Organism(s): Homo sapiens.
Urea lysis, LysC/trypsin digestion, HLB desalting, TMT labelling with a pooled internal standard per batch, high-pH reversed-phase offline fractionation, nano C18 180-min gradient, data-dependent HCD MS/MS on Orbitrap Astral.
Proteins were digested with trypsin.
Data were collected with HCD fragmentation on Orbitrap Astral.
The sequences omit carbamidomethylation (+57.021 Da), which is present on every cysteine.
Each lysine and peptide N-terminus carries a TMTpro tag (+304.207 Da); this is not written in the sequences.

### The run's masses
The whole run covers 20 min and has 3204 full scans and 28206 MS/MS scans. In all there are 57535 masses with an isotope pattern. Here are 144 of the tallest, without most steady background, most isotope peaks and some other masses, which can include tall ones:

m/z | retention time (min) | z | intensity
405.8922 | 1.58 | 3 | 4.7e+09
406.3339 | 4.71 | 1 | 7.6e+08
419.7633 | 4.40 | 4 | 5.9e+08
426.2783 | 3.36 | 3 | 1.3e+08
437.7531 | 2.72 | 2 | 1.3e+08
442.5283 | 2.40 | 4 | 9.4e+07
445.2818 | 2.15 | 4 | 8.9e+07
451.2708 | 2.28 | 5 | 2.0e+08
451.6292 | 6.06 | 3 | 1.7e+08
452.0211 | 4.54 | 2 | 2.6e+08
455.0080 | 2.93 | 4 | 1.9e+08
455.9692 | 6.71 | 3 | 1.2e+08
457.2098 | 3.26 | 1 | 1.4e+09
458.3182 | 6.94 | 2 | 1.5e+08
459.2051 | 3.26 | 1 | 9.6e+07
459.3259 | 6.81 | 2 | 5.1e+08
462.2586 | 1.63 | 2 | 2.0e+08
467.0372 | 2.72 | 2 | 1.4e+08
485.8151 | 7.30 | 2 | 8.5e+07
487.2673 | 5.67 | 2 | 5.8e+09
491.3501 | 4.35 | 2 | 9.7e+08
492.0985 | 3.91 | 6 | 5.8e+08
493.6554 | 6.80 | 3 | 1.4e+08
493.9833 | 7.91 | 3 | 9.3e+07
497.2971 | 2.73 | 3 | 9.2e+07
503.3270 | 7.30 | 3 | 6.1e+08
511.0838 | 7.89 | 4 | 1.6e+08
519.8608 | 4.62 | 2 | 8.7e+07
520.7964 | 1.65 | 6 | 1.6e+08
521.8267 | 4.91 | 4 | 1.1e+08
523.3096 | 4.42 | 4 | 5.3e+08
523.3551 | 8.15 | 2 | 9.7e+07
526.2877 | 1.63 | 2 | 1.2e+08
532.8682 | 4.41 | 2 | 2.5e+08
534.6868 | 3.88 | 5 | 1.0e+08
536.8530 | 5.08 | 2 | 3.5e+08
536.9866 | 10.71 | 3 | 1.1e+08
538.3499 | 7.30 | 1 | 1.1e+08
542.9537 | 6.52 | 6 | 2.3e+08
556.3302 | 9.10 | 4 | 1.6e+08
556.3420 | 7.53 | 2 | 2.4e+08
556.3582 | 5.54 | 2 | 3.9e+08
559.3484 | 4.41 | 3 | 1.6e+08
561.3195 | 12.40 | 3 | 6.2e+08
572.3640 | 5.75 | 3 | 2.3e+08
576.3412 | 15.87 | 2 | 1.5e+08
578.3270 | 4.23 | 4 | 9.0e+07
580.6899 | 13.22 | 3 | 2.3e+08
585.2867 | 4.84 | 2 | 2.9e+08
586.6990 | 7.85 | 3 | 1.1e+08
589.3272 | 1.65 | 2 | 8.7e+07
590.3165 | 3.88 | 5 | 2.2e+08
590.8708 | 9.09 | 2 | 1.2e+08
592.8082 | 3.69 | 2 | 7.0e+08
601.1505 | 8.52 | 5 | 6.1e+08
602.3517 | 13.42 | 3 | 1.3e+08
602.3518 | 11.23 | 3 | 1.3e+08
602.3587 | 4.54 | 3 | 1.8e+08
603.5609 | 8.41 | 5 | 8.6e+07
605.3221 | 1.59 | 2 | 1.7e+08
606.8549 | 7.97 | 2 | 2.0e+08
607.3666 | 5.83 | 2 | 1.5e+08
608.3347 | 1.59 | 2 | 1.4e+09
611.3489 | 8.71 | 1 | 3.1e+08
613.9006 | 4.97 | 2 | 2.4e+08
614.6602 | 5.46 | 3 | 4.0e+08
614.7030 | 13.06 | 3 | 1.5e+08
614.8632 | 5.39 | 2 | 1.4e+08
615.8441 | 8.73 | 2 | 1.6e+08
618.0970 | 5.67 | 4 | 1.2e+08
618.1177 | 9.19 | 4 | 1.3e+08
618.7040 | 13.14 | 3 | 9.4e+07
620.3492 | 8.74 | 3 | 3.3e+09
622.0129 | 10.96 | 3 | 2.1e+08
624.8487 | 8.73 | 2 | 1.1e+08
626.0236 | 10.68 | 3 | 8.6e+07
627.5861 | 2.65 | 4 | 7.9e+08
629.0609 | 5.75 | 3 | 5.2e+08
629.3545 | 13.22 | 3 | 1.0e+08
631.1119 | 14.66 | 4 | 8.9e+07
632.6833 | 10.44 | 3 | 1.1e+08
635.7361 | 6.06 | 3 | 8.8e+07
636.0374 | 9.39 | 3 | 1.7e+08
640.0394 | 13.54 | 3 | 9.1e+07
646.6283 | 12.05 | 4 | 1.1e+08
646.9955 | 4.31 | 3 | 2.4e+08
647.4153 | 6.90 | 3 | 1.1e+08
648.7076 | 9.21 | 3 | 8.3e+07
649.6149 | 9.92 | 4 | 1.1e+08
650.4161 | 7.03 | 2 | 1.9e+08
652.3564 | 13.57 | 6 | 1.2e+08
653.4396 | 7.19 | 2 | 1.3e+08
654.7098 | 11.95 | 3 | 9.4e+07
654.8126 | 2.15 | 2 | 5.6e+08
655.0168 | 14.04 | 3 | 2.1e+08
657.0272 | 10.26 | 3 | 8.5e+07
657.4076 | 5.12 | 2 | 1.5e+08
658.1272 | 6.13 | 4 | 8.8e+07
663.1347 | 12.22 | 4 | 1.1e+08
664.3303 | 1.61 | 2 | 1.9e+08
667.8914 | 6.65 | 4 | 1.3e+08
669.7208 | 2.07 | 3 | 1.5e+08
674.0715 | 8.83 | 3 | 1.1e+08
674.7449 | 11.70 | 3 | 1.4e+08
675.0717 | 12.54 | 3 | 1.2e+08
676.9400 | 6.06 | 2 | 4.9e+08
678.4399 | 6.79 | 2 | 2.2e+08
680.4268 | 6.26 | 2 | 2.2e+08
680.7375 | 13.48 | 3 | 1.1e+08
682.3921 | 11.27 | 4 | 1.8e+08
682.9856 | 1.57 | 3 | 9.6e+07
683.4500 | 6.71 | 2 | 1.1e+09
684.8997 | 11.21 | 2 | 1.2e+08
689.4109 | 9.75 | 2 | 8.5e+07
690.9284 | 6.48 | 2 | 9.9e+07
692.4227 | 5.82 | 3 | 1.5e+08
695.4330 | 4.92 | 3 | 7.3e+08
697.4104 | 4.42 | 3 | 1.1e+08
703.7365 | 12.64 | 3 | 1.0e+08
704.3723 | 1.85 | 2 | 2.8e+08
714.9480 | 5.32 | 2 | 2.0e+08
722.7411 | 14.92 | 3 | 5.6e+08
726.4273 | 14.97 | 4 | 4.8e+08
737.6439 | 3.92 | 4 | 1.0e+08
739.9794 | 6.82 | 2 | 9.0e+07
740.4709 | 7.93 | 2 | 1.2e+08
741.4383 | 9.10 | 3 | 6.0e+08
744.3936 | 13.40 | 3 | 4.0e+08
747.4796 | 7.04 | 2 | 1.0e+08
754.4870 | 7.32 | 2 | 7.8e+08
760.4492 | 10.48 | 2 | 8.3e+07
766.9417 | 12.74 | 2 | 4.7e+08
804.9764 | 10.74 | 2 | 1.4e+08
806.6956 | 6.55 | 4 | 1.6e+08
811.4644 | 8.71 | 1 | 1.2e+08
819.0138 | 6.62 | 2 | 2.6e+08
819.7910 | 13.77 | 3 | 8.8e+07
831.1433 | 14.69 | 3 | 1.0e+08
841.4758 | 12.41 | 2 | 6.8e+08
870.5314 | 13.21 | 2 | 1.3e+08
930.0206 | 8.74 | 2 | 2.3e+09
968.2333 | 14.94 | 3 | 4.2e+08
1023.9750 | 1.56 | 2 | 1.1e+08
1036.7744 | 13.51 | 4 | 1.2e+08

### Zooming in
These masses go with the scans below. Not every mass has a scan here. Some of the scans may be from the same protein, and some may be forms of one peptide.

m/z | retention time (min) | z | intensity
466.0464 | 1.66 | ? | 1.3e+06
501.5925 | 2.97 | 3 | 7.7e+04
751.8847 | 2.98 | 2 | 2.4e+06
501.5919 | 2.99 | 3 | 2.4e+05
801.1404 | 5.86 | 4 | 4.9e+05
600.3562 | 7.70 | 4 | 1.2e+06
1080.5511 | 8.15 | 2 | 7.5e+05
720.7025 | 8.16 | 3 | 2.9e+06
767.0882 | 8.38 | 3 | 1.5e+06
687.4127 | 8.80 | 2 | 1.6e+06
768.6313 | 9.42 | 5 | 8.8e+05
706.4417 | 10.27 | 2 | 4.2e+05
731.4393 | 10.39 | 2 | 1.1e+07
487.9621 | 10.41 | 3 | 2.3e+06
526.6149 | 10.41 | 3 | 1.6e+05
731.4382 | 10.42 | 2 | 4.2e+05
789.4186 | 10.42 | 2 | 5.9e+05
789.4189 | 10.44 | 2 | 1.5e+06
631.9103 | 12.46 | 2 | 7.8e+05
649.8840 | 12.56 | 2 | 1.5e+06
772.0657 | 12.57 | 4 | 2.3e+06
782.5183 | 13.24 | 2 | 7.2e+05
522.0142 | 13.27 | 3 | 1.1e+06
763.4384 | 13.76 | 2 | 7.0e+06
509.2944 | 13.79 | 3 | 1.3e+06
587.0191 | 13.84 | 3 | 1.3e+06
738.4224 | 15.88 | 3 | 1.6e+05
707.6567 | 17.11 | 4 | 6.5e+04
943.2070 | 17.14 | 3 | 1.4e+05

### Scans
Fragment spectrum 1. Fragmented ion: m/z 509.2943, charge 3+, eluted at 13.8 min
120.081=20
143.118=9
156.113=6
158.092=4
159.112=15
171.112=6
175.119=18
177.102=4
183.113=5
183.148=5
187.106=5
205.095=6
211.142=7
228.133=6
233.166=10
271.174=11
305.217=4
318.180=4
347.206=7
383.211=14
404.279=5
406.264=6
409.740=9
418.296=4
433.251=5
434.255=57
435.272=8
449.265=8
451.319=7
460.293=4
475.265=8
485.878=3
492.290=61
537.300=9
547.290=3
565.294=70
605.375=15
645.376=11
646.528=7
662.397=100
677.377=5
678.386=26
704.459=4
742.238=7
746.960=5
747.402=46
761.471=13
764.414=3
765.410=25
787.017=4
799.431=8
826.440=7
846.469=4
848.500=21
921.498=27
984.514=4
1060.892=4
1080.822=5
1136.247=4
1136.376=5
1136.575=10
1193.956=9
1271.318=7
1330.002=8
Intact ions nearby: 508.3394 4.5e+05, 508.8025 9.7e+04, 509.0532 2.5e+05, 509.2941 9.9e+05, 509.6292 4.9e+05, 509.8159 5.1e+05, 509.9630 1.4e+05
Candidates:
  EMLSVGLGFLR (prob. 99%)
Protein: Protein LYRIC (MTDH, Q86UE4)
Fragment annotation: 120.081 (F immonium); 143.118 (int. GL-CO); 158.092 (y1-NH3+); 159.112 (int. SV-CO); 171.112 (int. GL); 175.119 (y1+); 177.102 (int. GF-CO); 187.106 (int. SV); 205.095 (int. GF); 228.133 (int. GLG); 271.174 (y2-NH3+); 318.180 (int. LGF); 406.264 (a1+); 434.255 (b1+); 435.272 (y3+); 475.265 (y4-NH3+); 492.290 (y4+); 537.300 (a2+); 547.290 (b2-H2O+); 565.294 (b2+); 605.375 (y5+); 645.376 (y6-NH3+); 662.397 (y6+); 678.386 (b3+); 747.402 (b4-H2O+); 761.471 (y7+); 765.410 (b4+); 846.469 (b5-H2O+); 848.500 (y8+); 921.498 (b6+)

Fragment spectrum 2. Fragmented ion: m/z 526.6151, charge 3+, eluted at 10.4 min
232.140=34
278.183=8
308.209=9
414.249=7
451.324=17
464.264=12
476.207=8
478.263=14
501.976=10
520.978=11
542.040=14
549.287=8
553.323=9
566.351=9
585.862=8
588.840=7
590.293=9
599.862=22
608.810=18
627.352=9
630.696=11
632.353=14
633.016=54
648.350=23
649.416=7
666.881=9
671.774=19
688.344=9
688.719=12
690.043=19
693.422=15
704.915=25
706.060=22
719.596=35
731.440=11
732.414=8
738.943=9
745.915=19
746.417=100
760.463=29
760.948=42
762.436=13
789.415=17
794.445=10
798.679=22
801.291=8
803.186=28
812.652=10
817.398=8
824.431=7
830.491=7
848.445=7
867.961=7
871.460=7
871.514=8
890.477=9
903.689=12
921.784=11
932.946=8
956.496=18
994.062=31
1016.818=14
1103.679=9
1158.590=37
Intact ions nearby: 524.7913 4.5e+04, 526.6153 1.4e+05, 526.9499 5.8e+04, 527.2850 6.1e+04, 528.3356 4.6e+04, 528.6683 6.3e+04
Candidates:
  DEVLEVLEDGR (prob. 90%)
Protein: Epidermal growth factor receptor kinase substrate 8-like protein 2 (EPS8L2, Q9H6S3)
Fragment annotation: 232.140 (y2+); 476.207 (y4+); 549.287 (b2+); 648.350 (b3+); 789.415 (precursor++); 817.398 (y7+); 890.477 (b5+); 1158.590 (y10+)

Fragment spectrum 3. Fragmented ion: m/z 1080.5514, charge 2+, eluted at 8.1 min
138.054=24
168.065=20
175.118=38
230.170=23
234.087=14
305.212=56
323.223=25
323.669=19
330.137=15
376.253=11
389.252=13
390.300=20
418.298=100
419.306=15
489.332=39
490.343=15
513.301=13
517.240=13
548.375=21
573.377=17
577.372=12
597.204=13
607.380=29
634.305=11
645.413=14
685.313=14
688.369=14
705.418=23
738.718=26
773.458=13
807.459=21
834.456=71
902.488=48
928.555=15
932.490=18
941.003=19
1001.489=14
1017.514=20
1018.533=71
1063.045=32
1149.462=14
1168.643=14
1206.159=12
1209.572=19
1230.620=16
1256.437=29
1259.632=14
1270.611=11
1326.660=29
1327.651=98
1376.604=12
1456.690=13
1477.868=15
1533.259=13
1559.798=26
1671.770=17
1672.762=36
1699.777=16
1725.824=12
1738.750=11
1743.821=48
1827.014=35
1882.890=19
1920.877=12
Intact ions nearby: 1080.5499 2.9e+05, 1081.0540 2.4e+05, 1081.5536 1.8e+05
Candidates:
  LASEEPPDDEEALATIR (prob. 99%)
Protein: Ataxin-10 (ATXN10, Q9UBB4)
Fragment annotation: 175.118 (y1+); 305.212 (intact tag); 389.252 (y3+); 390.300 (a1+); 418.298 (b1+); 489.332 (b2+); 548.375 (a3+); 573.377 (y5+); 705.418 (b4+); 773.458 (y7+); 834.456 (b5+); 902.488 (y8+); 1017.514 (y9+); 1326.660 (y12+); 1671.770 (y15+)

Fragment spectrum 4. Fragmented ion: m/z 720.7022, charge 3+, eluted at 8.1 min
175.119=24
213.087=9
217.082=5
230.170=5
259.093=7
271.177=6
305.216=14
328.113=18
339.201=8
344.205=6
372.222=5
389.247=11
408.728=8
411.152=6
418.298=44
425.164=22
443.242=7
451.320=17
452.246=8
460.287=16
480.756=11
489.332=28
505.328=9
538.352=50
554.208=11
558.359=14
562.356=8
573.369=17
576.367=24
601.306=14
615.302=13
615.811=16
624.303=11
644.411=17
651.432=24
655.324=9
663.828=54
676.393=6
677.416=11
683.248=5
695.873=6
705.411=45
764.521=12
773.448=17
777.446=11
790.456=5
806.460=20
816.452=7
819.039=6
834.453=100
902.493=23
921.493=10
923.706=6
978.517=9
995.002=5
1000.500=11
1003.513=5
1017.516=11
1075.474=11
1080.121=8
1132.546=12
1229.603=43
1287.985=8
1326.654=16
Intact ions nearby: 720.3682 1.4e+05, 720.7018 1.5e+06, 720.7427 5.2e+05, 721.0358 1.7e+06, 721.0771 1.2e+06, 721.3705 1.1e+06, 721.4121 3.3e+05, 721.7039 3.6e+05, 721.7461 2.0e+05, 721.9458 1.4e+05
Same neutral mass as scan 3, in a different charge state and at about the same time. Recurring here: that scan's b5+, y1+, y3+, y5+, y7+, y8+, y9+ and y12+.
Candidates:
  LASEEPPDDEEALATIR (prob. 99%)
Protein: Ataxin-10 (ATXN10, Q9UBB4)
Fragment annotation: 175.119 (y1+); 213.087 (int. PD); 217.082 (int. SE); 259.093 (int. EE); 271.177 (y2-NH3+); 305.216 (intact tag); 328.113 (int. PDD); 372.222 (y3-NH3+); 389.247 (y3+); 418.298 (b1+); 425.164 (int. PPDD); 443.242 (y8-NH3++); 460.287 (y4+); 489.332 (b2+); 554.208 (int. PPDDE); 558.359 (b3-H2O+); 573.369 (y5+); 576.367 (b3+); 615.302 (y11++); 644.411 (y6+); 655.324 (y12-NH3++); 663.828 (y12++); 677.416 (a4+); 683.248 (int. PPDDEE); 705.411 (b4+); 773.448 (y7+); 806.460 (a5+); 816.452 (b5-H2O+); 834.453 (b5+); 902.493 (y8+); 1000.500 (y9-NH3+); 1017.516 (y9+); 1132.546 (y10+); 1229.603 (y11+); 1326.654 (y12+)

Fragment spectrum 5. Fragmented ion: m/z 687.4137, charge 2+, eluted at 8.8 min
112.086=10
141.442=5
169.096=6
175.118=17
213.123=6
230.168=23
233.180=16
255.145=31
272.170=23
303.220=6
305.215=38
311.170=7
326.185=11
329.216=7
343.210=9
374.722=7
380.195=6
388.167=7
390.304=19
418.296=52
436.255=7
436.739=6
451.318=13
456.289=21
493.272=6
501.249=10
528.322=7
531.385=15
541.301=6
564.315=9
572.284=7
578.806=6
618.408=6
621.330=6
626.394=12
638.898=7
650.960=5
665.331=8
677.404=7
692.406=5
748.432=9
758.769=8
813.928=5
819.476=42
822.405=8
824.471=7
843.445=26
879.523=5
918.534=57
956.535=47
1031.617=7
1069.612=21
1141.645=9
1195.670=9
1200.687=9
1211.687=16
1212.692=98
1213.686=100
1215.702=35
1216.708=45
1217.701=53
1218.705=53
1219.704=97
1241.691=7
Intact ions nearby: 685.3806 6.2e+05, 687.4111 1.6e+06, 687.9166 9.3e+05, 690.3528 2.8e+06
Candidates:
  LLGCAVLAPR (prob. 99%)
Protein: Carboxypeptidase Z (CPZ, Q66K79)
Fragment annotation: 112.086 (R-NH3 immonium); 175.118 (y1+); 255.145 (y2-NH3+); 272.170 (y2+); 305.215 (intact tag); 326.185 (y3-NH3+); 343.210 (y3+); 390.304 (a1+); 418.296 (b1+); 456.289 (y4+); 531.385 (b2+); 626.394 (y6+); 748.432 (b4+); 843.445 (y8+); 918.534 (b6+); 956.535 (y9+); 1031.617 (b7+)

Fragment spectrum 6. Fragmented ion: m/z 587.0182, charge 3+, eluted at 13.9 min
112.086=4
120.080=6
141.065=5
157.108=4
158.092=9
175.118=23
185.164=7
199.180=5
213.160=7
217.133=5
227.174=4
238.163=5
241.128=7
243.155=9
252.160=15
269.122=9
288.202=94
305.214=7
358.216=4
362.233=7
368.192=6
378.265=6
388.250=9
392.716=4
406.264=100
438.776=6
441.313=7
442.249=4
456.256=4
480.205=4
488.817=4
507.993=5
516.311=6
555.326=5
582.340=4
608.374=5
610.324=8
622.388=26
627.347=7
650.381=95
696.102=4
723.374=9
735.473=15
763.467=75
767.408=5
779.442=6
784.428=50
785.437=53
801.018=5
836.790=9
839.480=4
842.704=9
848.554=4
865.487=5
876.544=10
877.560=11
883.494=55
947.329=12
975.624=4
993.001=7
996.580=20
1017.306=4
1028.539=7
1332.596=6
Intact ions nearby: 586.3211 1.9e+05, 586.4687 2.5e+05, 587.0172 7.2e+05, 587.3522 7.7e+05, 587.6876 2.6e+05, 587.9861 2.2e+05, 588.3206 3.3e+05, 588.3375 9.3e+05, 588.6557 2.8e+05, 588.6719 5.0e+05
Candidates:
  TPFLLVGT[Dehydrated]QIDLR (prob. 85%)
Protein: Cell division control protein 42 homolog (CDC42, P60953)
Fragment annotation: 112.086 (R-NH3 immonium); 120.080 (F immonium); 141.065 (int. GT[Dehydrated]); 157.108 (y1-H2O+); 158.092 (y1-NH3+); 175.118 (y1+); 185.164 (int. LV-CO); 199.180 (int. LL-CO); 213.160 (int. LV); 227.174 (int. LL); 269.122 (int. GT[Dehydrated]Q); 288.202 (y2+); 305.214 (intact tag); 368.192 (int. VGT[Dehydrated]Q); 378.265 (a1+); 392.716 (y7++); 406.264 (b1+); 442.249 (y8++); 516.311 (y4+); 622.388 (a3+); 627.347 (y5-NH3+); 650.381 (b3+); 735.473 (a4+); 763.467 (b4+); 767.408 (y7-NH3+); 784.428 (y7+); 848.554 (a5+); 865.487 (y8-H2O+); 876.544 (b5+); 883.494 (y8+); 975.624 (b6+); 996.580 (y9+)

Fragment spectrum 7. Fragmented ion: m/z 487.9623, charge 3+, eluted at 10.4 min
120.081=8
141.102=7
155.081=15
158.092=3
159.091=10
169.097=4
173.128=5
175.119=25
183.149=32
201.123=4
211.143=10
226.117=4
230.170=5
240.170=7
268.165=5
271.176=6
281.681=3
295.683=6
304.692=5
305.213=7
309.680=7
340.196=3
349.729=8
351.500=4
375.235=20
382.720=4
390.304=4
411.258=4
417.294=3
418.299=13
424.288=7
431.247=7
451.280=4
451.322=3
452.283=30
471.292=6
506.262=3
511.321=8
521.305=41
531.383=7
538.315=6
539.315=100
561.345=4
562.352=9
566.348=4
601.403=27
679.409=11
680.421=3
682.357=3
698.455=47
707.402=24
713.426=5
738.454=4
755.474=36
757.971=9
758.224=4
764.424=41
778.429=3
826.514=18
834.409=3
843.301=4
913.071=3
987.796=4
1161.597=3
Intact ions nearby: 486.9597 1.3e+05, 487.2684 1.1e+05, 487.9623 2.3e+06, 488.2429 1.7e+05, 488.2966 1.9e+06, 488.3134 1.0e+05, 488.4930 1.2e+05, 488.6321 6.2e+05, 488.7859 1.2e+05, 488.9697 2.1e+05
Candidates:
  FSPAGPILSIR (prob. 99%)
Protein: Polyadenylate-binding protein 1 (PABPC1, P11940) (or a close relative)
Fragment annotation: 120.081 (F immonium); 141.102 (int. PA-CO); 155.081 (int. GP); 158.092 (y1-NH3+); 169.097 (int. PA); 173.128 (int. LS-CO); 175.119 (y1+); 183.149 (int. PI-CO); 201.123 (int. LS); 211.143 (int. PI); 226.117 (int. PAG); 268.165 (int. GPI); 271.176 (y2-NH3+); 305.213 (intact tag); 349.729 (y6++); 375.235 (y3+); 411.258 (int. PILS); 424.288 (a1+); 452.283 (b1+); 471.292 (y4-NH3+); 511.321 (a2+); 521.305 (b2-H2O+); 539.315 (b2+); 601.403 (y5+); 679.409 (a4+); 698.455 (y6+); 707.402 (b4+); 738.454 (y7-NH3+); 755.474 (y7+); 764.424 (b5+); 826.514 (y8+)

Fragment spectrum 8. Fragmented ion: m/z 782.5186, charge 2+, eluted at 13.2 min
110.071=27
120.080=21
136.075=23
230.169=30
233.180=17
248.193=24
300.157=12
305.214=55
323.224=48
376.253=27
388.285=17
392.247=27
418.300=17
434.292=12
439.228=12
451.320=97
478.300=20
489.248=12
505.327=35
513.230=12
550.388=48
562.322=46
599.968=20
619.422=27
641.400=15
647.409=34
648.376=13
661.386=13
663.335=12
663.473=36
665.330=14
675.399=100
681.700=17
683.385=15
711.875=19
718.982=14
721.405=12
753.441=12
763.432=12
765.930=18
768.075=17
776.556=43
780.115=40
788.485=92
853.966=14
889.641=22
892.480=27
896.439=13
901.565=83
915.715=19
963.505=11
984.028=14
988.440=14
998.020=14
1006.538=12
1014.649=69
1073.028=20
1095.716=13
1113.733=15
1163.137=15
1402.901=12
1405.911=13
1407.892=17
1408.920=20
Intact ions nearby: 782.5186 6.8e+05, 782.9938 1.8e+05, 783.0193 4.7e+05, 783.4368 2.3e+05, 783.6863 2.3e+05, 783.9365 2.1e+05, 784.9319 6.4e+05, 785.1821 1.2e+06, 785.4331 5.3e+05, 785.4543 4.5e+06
Candidates:
  AEGILLLVK (prob. 99%)
Protein: Protein mono-ADP-ribosyltransferase PARP4 (PARP4, Q9UKK3)
Fragment annotation: 300.157 (int. EGI); 305.214 (intact tag); 376.253 (b1+); 434.292 (y1-NH3+); 451.320 (y1+); 550.388 (y2+); 562.322 (b3+); 647.409 (a4+); 663.473 (y3+); 675.399 (b4+); 776.556 (y4+); 788.485 (b5+); 889.641 (y5+); 901.565 (b6+); 1014.649 (b7+); 1095.716 (b8-H2O+); 1113.733 (b8+)

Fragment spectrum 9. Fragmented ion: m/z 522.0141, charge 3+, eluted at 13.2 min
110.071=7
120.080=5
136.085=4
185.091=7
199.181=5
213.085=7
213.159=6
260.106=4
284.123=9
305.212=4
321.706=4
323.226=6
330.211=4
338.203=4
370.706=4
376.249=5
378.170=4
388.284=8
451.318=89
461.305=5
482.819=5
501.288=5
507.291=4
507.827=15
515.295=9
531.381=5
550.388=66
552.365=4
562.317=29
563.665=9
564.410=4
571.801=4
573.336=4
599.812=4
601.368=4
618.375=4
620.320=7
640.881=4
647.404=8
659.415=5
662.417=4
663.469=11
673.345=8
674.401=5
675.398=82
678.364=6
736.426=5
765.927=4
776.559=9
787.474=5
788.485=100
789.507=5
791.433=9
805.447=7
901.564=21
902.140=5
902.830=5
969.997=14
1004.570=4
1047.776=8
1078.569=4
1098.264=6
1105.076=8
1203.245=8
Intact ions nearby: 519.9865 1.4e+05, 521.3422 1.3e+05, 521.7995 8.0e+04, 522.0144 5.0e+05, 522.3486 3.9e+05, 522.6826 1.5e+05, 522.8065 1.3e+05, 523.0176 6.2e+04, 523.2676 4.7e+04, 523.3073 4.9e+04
The same neutral mass as scan 8, in a different charge state and at about the same time. The peaks in common include scan 8's b3+, b4+, b5+, b6+, y1+, y2+, y3+ and y4+.
Candidates:
  AEGILLLVK (prob. 99%)
Protein: Protein mono-ADP-ribosyltransferase PARP4 (PARP4, Q9UKK3)
Fragment annotation: 213.159 (int. LV); 305.212 (intact tag); 376.249 (b1+); 451.318 (y1+); 550.388 (y2+); 562.317 (b3+); 647.404 (a4+); 663.469 (y3+); 675.398 (b4+); 776.559 (y4+); 788.485 (b5+); 901.564 (b6+)

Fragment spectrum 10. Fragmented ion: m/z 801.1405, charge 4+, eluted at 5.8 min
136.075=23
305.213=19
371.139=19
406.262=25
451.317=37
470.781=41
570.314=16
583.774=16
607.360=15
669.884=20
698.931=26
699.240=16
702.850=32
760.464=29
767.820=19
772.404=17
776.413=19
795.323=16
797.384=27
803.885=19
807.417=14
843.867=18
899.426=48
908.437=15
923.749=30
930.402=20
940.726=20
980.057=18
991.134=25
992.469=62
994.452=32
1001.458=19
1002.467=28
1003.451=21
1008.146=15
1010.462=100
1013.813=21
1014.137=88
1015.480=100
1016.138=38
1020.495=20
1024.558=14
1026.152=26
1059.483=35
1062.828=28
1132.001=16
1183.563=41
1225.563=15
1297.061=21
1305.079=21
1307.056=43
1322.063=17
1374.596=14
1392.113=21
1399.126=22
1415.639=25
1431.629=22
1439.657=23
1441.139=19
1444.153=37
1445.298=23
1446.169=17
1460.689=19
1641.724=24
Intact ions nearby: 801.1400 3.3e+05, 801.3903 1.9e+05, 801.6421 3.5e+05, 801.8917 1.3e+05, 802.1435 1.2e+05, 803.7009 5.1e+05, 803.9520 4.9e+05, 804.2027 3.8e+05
Candidates:
  ENVEYIEREESDGEYDEFGRK (prob. 90%)
Protein: Zinc finger Ran-binding domain-containing protein 2 (ZRANB2, O95218)
Fragment annotation: 136.075 (Y immonium); 305.213 (intact tag); 406.262 (y4++); 451.317 (y1+); 470.781 (y5++); 702.850 (y9++); 776.413 (b4+); 803.885 (y11++); 899.426 (b12++); 992.469 (b14++); 1002.467 (y14-NH3++)

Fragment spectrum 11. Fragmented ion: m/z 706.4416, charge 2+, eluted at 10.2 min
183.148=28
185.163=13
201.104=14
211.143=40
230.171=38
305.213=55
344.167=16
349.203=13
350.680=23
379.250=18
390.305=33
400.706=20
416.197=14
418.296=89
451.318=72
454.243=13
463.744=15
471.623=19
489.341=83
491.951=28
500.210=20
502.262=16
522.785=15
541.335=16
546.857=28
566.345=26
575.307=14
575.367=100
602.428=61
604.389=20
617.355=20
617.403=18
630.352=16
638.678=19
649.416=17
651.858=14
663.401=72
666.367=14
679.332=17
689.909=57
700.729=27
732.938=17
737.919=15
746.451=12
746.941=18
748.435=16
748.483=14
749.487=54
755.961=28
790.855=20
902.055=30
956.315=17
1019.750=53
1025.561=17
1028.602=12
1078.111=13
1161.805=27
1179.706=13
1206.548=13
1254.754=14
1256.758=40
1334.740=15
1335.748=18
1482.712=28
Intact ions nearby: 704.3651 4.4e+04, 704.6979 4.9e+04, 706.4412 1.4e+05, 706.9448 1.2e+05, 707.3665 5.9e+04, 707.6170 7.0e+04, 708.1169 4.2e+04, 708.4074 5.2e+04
Candidates:
  LALFPDK (prob. 95%)
Protein: Neuroblastoma suppressor of tumorigenicity 1 (NBL1, P41271)
Fragment annotation: 305.213 (intact tag); 390.305 (a1+); 418.296 (b1+); 451.318 (y1+); 489.341 (b2+); 566.345 (y2+); 602.428 (b3+); 663.401 (y3+); 749.487 (b4+)

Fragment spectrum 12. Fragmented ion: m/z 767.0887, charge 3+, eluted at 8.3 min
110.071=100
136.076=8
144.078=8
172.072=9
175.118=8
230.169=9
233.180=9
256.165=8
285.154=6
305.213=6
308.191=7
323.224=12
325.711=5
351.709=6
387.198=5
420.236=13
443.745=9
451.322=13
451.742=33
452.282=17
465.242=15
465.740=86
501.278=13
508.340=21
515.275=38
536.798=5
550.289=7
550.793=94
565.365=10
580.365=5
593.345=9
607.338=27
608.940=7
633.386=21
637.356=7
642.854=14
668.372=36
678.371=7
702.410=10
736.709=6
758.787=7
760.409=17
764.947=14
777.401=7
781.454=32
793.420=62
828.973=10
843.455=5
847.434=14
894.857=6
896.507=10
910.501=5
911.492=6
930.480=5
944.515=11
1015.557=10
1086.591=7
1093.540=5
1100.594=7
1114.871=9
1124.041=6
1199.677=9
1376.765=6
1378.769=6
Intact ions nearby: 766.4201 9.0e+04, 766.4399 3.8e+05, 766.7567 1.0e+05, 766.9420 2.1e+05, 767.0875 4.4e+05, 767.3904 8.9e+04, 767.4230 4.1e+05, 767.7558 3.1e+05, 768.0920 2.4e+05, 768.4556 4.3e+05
Candidates:
  GVTACHVALAAYLCGK (prob. 99%)
Protein: Thiosulfate sulfurtransferase (TST, Q16762)
Fragment annotation: 110.071 (H immonium); 136.076 (Y immonium); 256.165 (int. ALA); 305.213 (intact tag); 451.322 (y1+); 465.740 (b6++); 508.340 (y2+); 515.275 (b7++); 550.793 (b8++); 607.338 (b9++); 633.386 (b4+); 642.854 (b10++); 668.372 (y3+); 678.371 (b11++); 781.454 (y4+); 793.420 (b5+); 930.480 (b6+); 944.515 (y5+); 1015.557 (y6+); 1086.591 (y7+); 1100.594 (b8+); 1199.677 (y8+)

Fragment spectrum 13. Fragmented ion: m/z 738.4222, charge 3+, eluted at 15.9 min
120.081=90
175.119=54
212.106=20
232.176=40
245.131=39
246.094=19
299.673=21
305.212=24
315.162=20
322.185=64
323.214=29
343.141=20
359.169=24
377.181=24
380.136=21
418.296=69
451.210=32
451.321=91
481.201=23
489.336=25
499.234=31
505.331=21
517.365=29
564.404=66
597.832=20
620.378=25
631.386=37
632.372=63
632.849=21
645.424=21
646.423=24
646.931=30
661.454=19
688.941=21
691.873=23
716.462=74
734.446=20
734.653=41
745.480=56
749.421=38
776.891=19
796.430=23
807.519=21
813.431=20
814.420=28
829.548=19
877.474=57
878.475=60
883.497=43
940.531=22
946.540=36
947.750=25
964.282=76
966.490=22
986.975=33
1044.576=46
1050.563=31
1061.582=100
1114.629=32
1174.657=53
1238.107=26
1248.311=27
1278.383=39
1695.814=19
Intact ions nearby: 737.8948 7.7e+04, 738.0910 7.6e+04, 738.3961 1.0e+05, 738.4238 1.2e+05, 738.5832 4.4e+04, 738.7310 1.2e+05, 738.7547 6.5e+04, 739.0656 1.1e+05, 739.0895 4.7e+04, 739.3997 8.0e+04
Candidates:
  LDVLSNDLVMNMLK (prob. 98%)
Protein: Fructose-1,6-bisphosphatase 1 (FBP1, P09467)
Fragment annotation: 305.212 (intact tag); 418.296 (b1+); 451.321 (y1+); 505.331 (a2+); 564.404 (y2+); 745.480 (b4+); 940.531 (y5+); 946.540 (b6+); 1061.582 (b7+); 1174.657 (b8+)

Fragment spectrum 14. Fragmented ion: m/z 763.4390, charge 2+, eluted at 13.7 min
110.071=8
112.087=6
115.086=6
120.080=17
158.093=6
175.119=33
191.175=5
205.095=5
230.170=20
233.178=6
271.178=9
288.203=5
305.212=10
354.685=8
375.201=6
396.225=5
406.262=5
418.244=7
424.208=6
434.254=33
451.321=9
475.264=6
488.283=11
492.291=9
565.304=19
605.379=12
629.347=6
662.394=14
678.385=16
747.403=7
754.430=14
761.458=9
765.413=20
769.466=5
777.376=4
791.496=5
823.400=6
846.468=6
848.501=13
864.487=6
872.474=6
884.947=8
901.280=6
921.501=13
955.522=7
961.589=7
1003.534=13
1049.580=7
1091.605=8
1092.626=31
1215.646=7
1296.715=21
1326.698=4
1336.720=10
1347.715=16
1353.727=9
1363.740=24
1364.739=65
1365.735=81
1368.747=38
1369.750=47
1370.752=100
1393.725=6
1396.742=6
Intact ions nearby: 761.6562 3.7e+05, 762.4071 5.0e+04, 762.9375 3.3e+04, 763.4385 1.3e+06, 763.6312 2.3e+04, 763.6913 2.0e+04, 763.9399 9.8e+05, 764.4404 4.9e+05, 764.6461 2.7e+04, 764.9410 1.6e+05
Same neutral mass as scan 1, at another charge and at about the same time. The peaks in common include scan 1's b4+, b6+, y1+, y4+, y5+, y6+, y7+ and y8+.
Candidates:
  EMLSVGLGFLR (prob. 99%)
Protein: Protein LYRIC (MTDH, Q86UE4)
Fragment annotation: 112.087 (R-NH3 immonium); 120.080 (F immonium); 158.093 (y1-NH3+); 175.119 (y1+); 271.178 (y2-NH3+); 288.203 (y2+); 305.212 (intact tag); 375.201 (int. GLGF); 406.262 (a1+); 418.244 (y3-NH3+); 434.254 (b1+); 475.264 (y4-NH3+); 492.291 (y4+); 565.304 (b2+); 605.379 (y5+); 662.394 (y6+); 678.385 (b3+); 747.403 (b4-H2O+); 754.430 (precursor-H2O++); 761.458 (y7+); 765.413 (b4+); 846.468 (b5-H2O+); 848.501 (y8+); 864.487 (b5+); 921.501 (b6+); 961.589 (y9+); 1091.605 (b8+); 1092.626 (y10+)

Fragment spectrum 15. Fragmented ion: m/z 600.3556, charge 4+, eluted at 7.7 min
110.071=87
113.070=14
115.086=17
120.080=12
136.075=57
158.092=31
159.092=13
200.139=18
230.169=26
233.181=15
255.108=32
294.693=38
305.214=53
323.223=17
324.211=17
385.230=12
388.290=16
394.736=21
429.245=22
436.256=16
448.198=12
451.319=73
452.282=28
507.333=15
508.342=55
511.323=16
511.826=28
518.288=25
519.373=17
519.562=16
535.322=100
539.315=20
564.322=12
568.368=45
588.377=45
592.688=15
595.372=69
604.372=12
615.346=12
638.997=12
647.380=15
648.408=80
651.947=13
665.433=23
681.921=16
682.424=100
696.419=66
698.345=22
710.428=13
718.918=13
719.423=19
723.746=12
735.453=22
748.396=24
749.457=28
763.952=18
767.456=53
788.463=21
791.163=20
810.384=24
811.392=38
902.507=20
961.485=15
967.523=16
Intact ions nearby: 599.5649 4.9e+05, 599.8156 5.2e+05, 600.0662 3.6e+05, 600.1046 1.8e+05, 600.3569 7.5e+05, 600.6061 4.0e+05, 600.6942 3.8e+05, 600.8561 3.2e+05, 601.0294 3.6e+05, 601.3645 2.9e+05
Candidates:
  KGIDILDYHFHK (prob. 99%)
Protein: Stonin-1 (STON1, Q9Y6Q2)
Fragment annotation: 110.071 (H immonium); 120.080 (F immonium); 136.075 (Y immonium); 294.693 (y2++); 305.214 (intact tag); 448.198 (int. YHF); 451.319 (y1+); 511.826 (b4++); 518.288 (y5++); 568.368 (b5++); 588.377 (y2+); 682.424 (b7++); 735.453 (y3+); 763.952 (b8++)

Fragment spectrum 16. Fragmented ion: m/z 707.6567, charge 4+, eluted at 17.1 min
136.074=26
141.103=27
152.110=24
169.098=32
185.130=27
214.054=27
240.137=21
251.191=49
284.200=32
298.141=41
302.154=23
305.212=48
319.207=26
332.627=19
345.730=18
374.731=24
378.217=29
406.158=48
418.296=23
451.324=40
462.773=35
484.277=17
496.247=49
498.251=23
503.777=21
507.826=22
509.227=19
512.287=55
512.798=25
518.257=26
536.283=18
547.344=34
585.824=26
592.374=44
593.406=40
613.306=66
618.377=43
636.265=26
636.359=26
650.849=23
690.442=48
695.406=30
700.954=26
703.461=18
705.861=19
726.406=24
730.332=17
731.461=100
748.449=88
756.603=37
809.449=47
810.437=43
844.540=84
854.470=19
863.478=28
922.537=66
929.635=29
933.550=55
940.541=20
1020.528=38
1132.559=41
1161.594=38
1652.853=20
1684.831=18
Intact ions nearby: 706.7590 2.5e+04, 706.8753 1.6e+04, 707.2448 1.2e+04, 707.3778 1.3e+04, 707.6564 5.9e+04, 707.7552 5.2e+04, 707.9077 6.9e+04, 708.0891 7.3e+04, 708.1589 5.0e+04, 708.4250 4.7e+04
Candidates:
  LYNNITFEELGALLEIPAAK (prob. 90%)
Protein: COP9 signalosome complex subunit 4 (COPS4, Q9BT78)
Fragment annotation: 136.074 (Y immonium); 345.730 (y4++); 418.296 (b1+); 451.324 (y1+); 690.442 (y4+); 695.406 (b3+); 809.449 (b4+); 922.537 (b5+); 1652.853 (b12-NH3+)
Likely co-fragmented peptide: ELAILLGMLDPAEK/3 at m/z 707.75, with 547.344 (b2+); 618.377 (b3+); 731.461 (b4+); 748.449 (y4+); 863.478 (y5+)

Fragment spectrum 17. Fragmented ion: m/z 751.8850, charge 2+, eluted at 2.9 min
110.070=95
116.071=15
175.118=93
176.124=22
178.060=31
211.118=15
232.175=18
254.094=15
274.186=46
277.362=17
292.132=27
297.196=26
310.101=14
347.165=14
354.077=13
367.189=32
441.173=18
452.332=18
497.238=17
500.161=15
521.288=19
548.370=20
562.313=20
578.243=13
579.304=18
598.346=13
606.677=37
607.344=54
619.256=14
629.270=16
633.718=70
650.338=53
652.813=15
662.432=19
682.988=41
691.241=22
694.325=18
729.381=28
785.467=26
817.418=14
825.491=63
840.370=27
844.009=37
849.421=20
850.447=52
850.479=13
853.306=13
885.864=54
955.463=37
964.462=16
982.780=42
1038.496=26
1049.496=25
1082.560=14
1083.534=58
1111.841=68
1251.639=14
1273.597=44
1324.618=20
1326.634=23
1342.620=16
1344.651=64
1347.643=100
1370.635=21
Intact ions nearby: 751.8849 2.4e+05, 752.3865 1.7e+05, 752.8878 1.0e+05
Candidates:
  DTETVYSEVR (prob. 99%)
Protein: Platelet endothelial cell adhesion molecule (PECAM1, P16284)
Fragment annotation: 175.118 (y1+); 176.124 (y1+ 13C); 274.186 (y2+); 521.288 (b2+); 650.338 (b3+); 850.447 (b5+); 964.462 (y8-H2O+); 1083.534 (y9+)

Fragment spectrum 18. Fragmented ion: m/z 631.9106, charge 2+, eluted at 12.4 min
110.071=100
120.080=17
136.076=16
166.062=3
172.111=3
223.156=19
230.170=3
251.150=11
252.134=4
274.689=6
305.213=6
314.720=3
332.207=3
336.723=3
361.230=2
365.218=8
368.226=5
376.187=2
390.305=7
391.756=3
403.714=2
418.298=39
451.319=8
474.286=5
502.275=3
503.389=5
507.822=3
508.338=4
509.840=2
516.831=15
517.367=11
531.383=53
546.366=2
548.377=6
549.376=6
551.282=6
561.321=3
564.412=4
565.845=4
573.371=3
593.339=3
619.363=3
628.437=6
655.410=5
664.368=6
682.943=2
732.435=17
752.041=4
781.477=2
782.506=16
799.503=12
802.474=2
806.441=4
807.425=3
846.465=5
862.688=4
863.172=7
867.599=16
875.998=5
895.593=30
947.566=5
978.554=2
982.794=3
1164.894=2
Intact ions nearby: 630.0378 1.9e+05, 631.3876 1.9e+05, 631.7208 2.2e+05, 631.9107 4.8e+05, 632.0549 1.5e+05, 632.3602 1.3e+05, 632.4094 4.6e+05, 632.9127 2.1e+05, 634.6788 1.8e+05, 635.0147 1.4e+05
Candidates:
  LLPPGIHIV (prob. 99%)
Protein: Carboxypeptidase Z (CPZ, Q66K79)
Fragment annotation: 110.071 (H immonium); 223.156 (int. IH-CO); 251.150 (int. IH); 252.134 (int. PPG); 305.213 (intact tag); 365.218 (int. LPPG); 368.226 (y3+); 390.305 (a1+); 418.298 (b1+); 502.275 (int. PPGIH); 503.389 (a2+); 507.822 (b7-H2O++); 516.831 (b7++); 531.383 (b2+); 573.371 (b8++); 628.437 (b3+); 732.435 (y7+); 782.506 (b5+); 867.599 (a6+); 895.593 (b6+)

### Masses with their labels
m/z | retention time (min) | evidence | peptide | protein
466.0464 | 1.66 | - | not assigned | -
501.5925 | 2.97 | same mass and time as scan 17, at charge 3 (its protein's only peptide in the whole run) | DTETVYSEVR | PECAM1 (rests on one peptide)
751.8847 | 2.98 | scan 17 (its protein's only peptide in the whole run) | DTETVYSEVR | PECAM1 (rests on one peptide)
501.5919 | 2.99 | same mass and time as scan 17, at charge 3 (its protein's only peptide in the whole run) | DTETVYSEVR | PECAM1 (rests on one peptide)
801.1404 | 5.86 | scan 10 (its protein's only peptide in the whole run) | ENVEYIEREESDGEYDEFGRK | ZRANB2 (rests on one peptide)
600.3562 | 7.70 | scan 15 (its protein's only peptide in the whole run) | KGIDILDYHFHK | STON1 (rests on one peptide)
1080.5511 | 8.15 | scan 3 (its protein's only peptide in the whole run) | LASEEPPDDEEALATIR | ATXN10 (rests on one peptide)
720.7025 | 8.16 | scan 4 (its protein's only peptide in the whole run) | LASEEPPDDEEALATIR | ATXN10 (rests on one peptide)
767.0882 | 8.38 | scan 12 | GVTACHVALAAYLCGK | TST
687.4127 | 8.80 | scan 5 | LLGCAVLAPR | CPZ
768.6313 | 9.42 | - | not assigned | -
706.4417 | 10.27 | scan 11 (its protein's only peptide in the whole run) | LALFPDK | NBL1 (rests on one peptide)
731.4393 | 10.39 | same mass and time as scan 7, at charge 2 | FSPAGPILSIR | PABPC1 (or a close relative)
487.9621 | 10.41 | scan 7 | FSPAGPILSIR | PABPC1 (or a close relative)
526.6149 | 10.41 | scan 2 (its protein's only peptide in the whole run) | DEVLEVLEDGR | EPS8L2 (rests on one peptide)
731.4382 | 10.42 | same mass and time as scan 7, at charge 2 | FSPAGPILSIR | PABPC1 (or a close relative)
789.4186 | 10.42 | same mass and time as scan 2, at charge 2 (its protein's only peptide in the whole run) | DEVLEVLEDGR | EPS8L2 (rests on one peptide)
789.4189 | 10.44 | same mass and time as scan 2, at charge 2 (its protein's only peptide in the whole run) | DEVLEVLEDGR | EPS8L2 (rests on one peptide)
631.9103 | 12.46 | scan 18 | LLPPGIHIV | CPZ
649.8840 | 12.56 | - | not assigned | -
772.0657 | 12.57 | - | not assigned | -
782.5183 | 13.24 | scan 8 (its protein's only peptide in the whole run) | AEGILLLVK | PARP4 (rests on one peptide)
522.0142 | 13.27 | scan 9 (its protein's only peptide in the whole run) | AEGILLLVK | PARP4 (rests on one peptide)
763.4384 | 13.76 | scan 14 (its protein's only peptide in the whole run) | EMLSVGLGFLR | MTDH (rests on one peptide)
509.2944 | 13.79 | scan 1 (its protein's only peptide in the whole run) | EMLSVGLGFLR | MTDH (rests on one peptide)
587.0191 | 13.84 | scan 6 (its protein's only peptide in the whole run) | TPFLLVGT[Dehydrated]QIDLR | CDC42 (rests on one peptide)
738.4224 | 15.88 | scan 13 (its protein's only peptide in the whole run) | LDVLSNDLVMNMLK | FBP1 (rests on one peptide)
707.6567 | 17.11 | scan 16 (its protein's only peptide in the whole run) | LYNNITFEELGALLEIPAAK | COPS4 (rests on one peptide)
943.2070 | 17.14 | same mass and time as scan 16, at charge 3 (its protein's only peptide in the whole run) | LYNNITFEELGALLEIPAAK | COPS4 (rests on one peptide)

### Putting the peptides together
- Scans 5 and 18: 2 peptides of Carboxypeptidase Z (CPZ, Q66K79). These scans cover residues 99-108 and 543-551 of its 652 residues.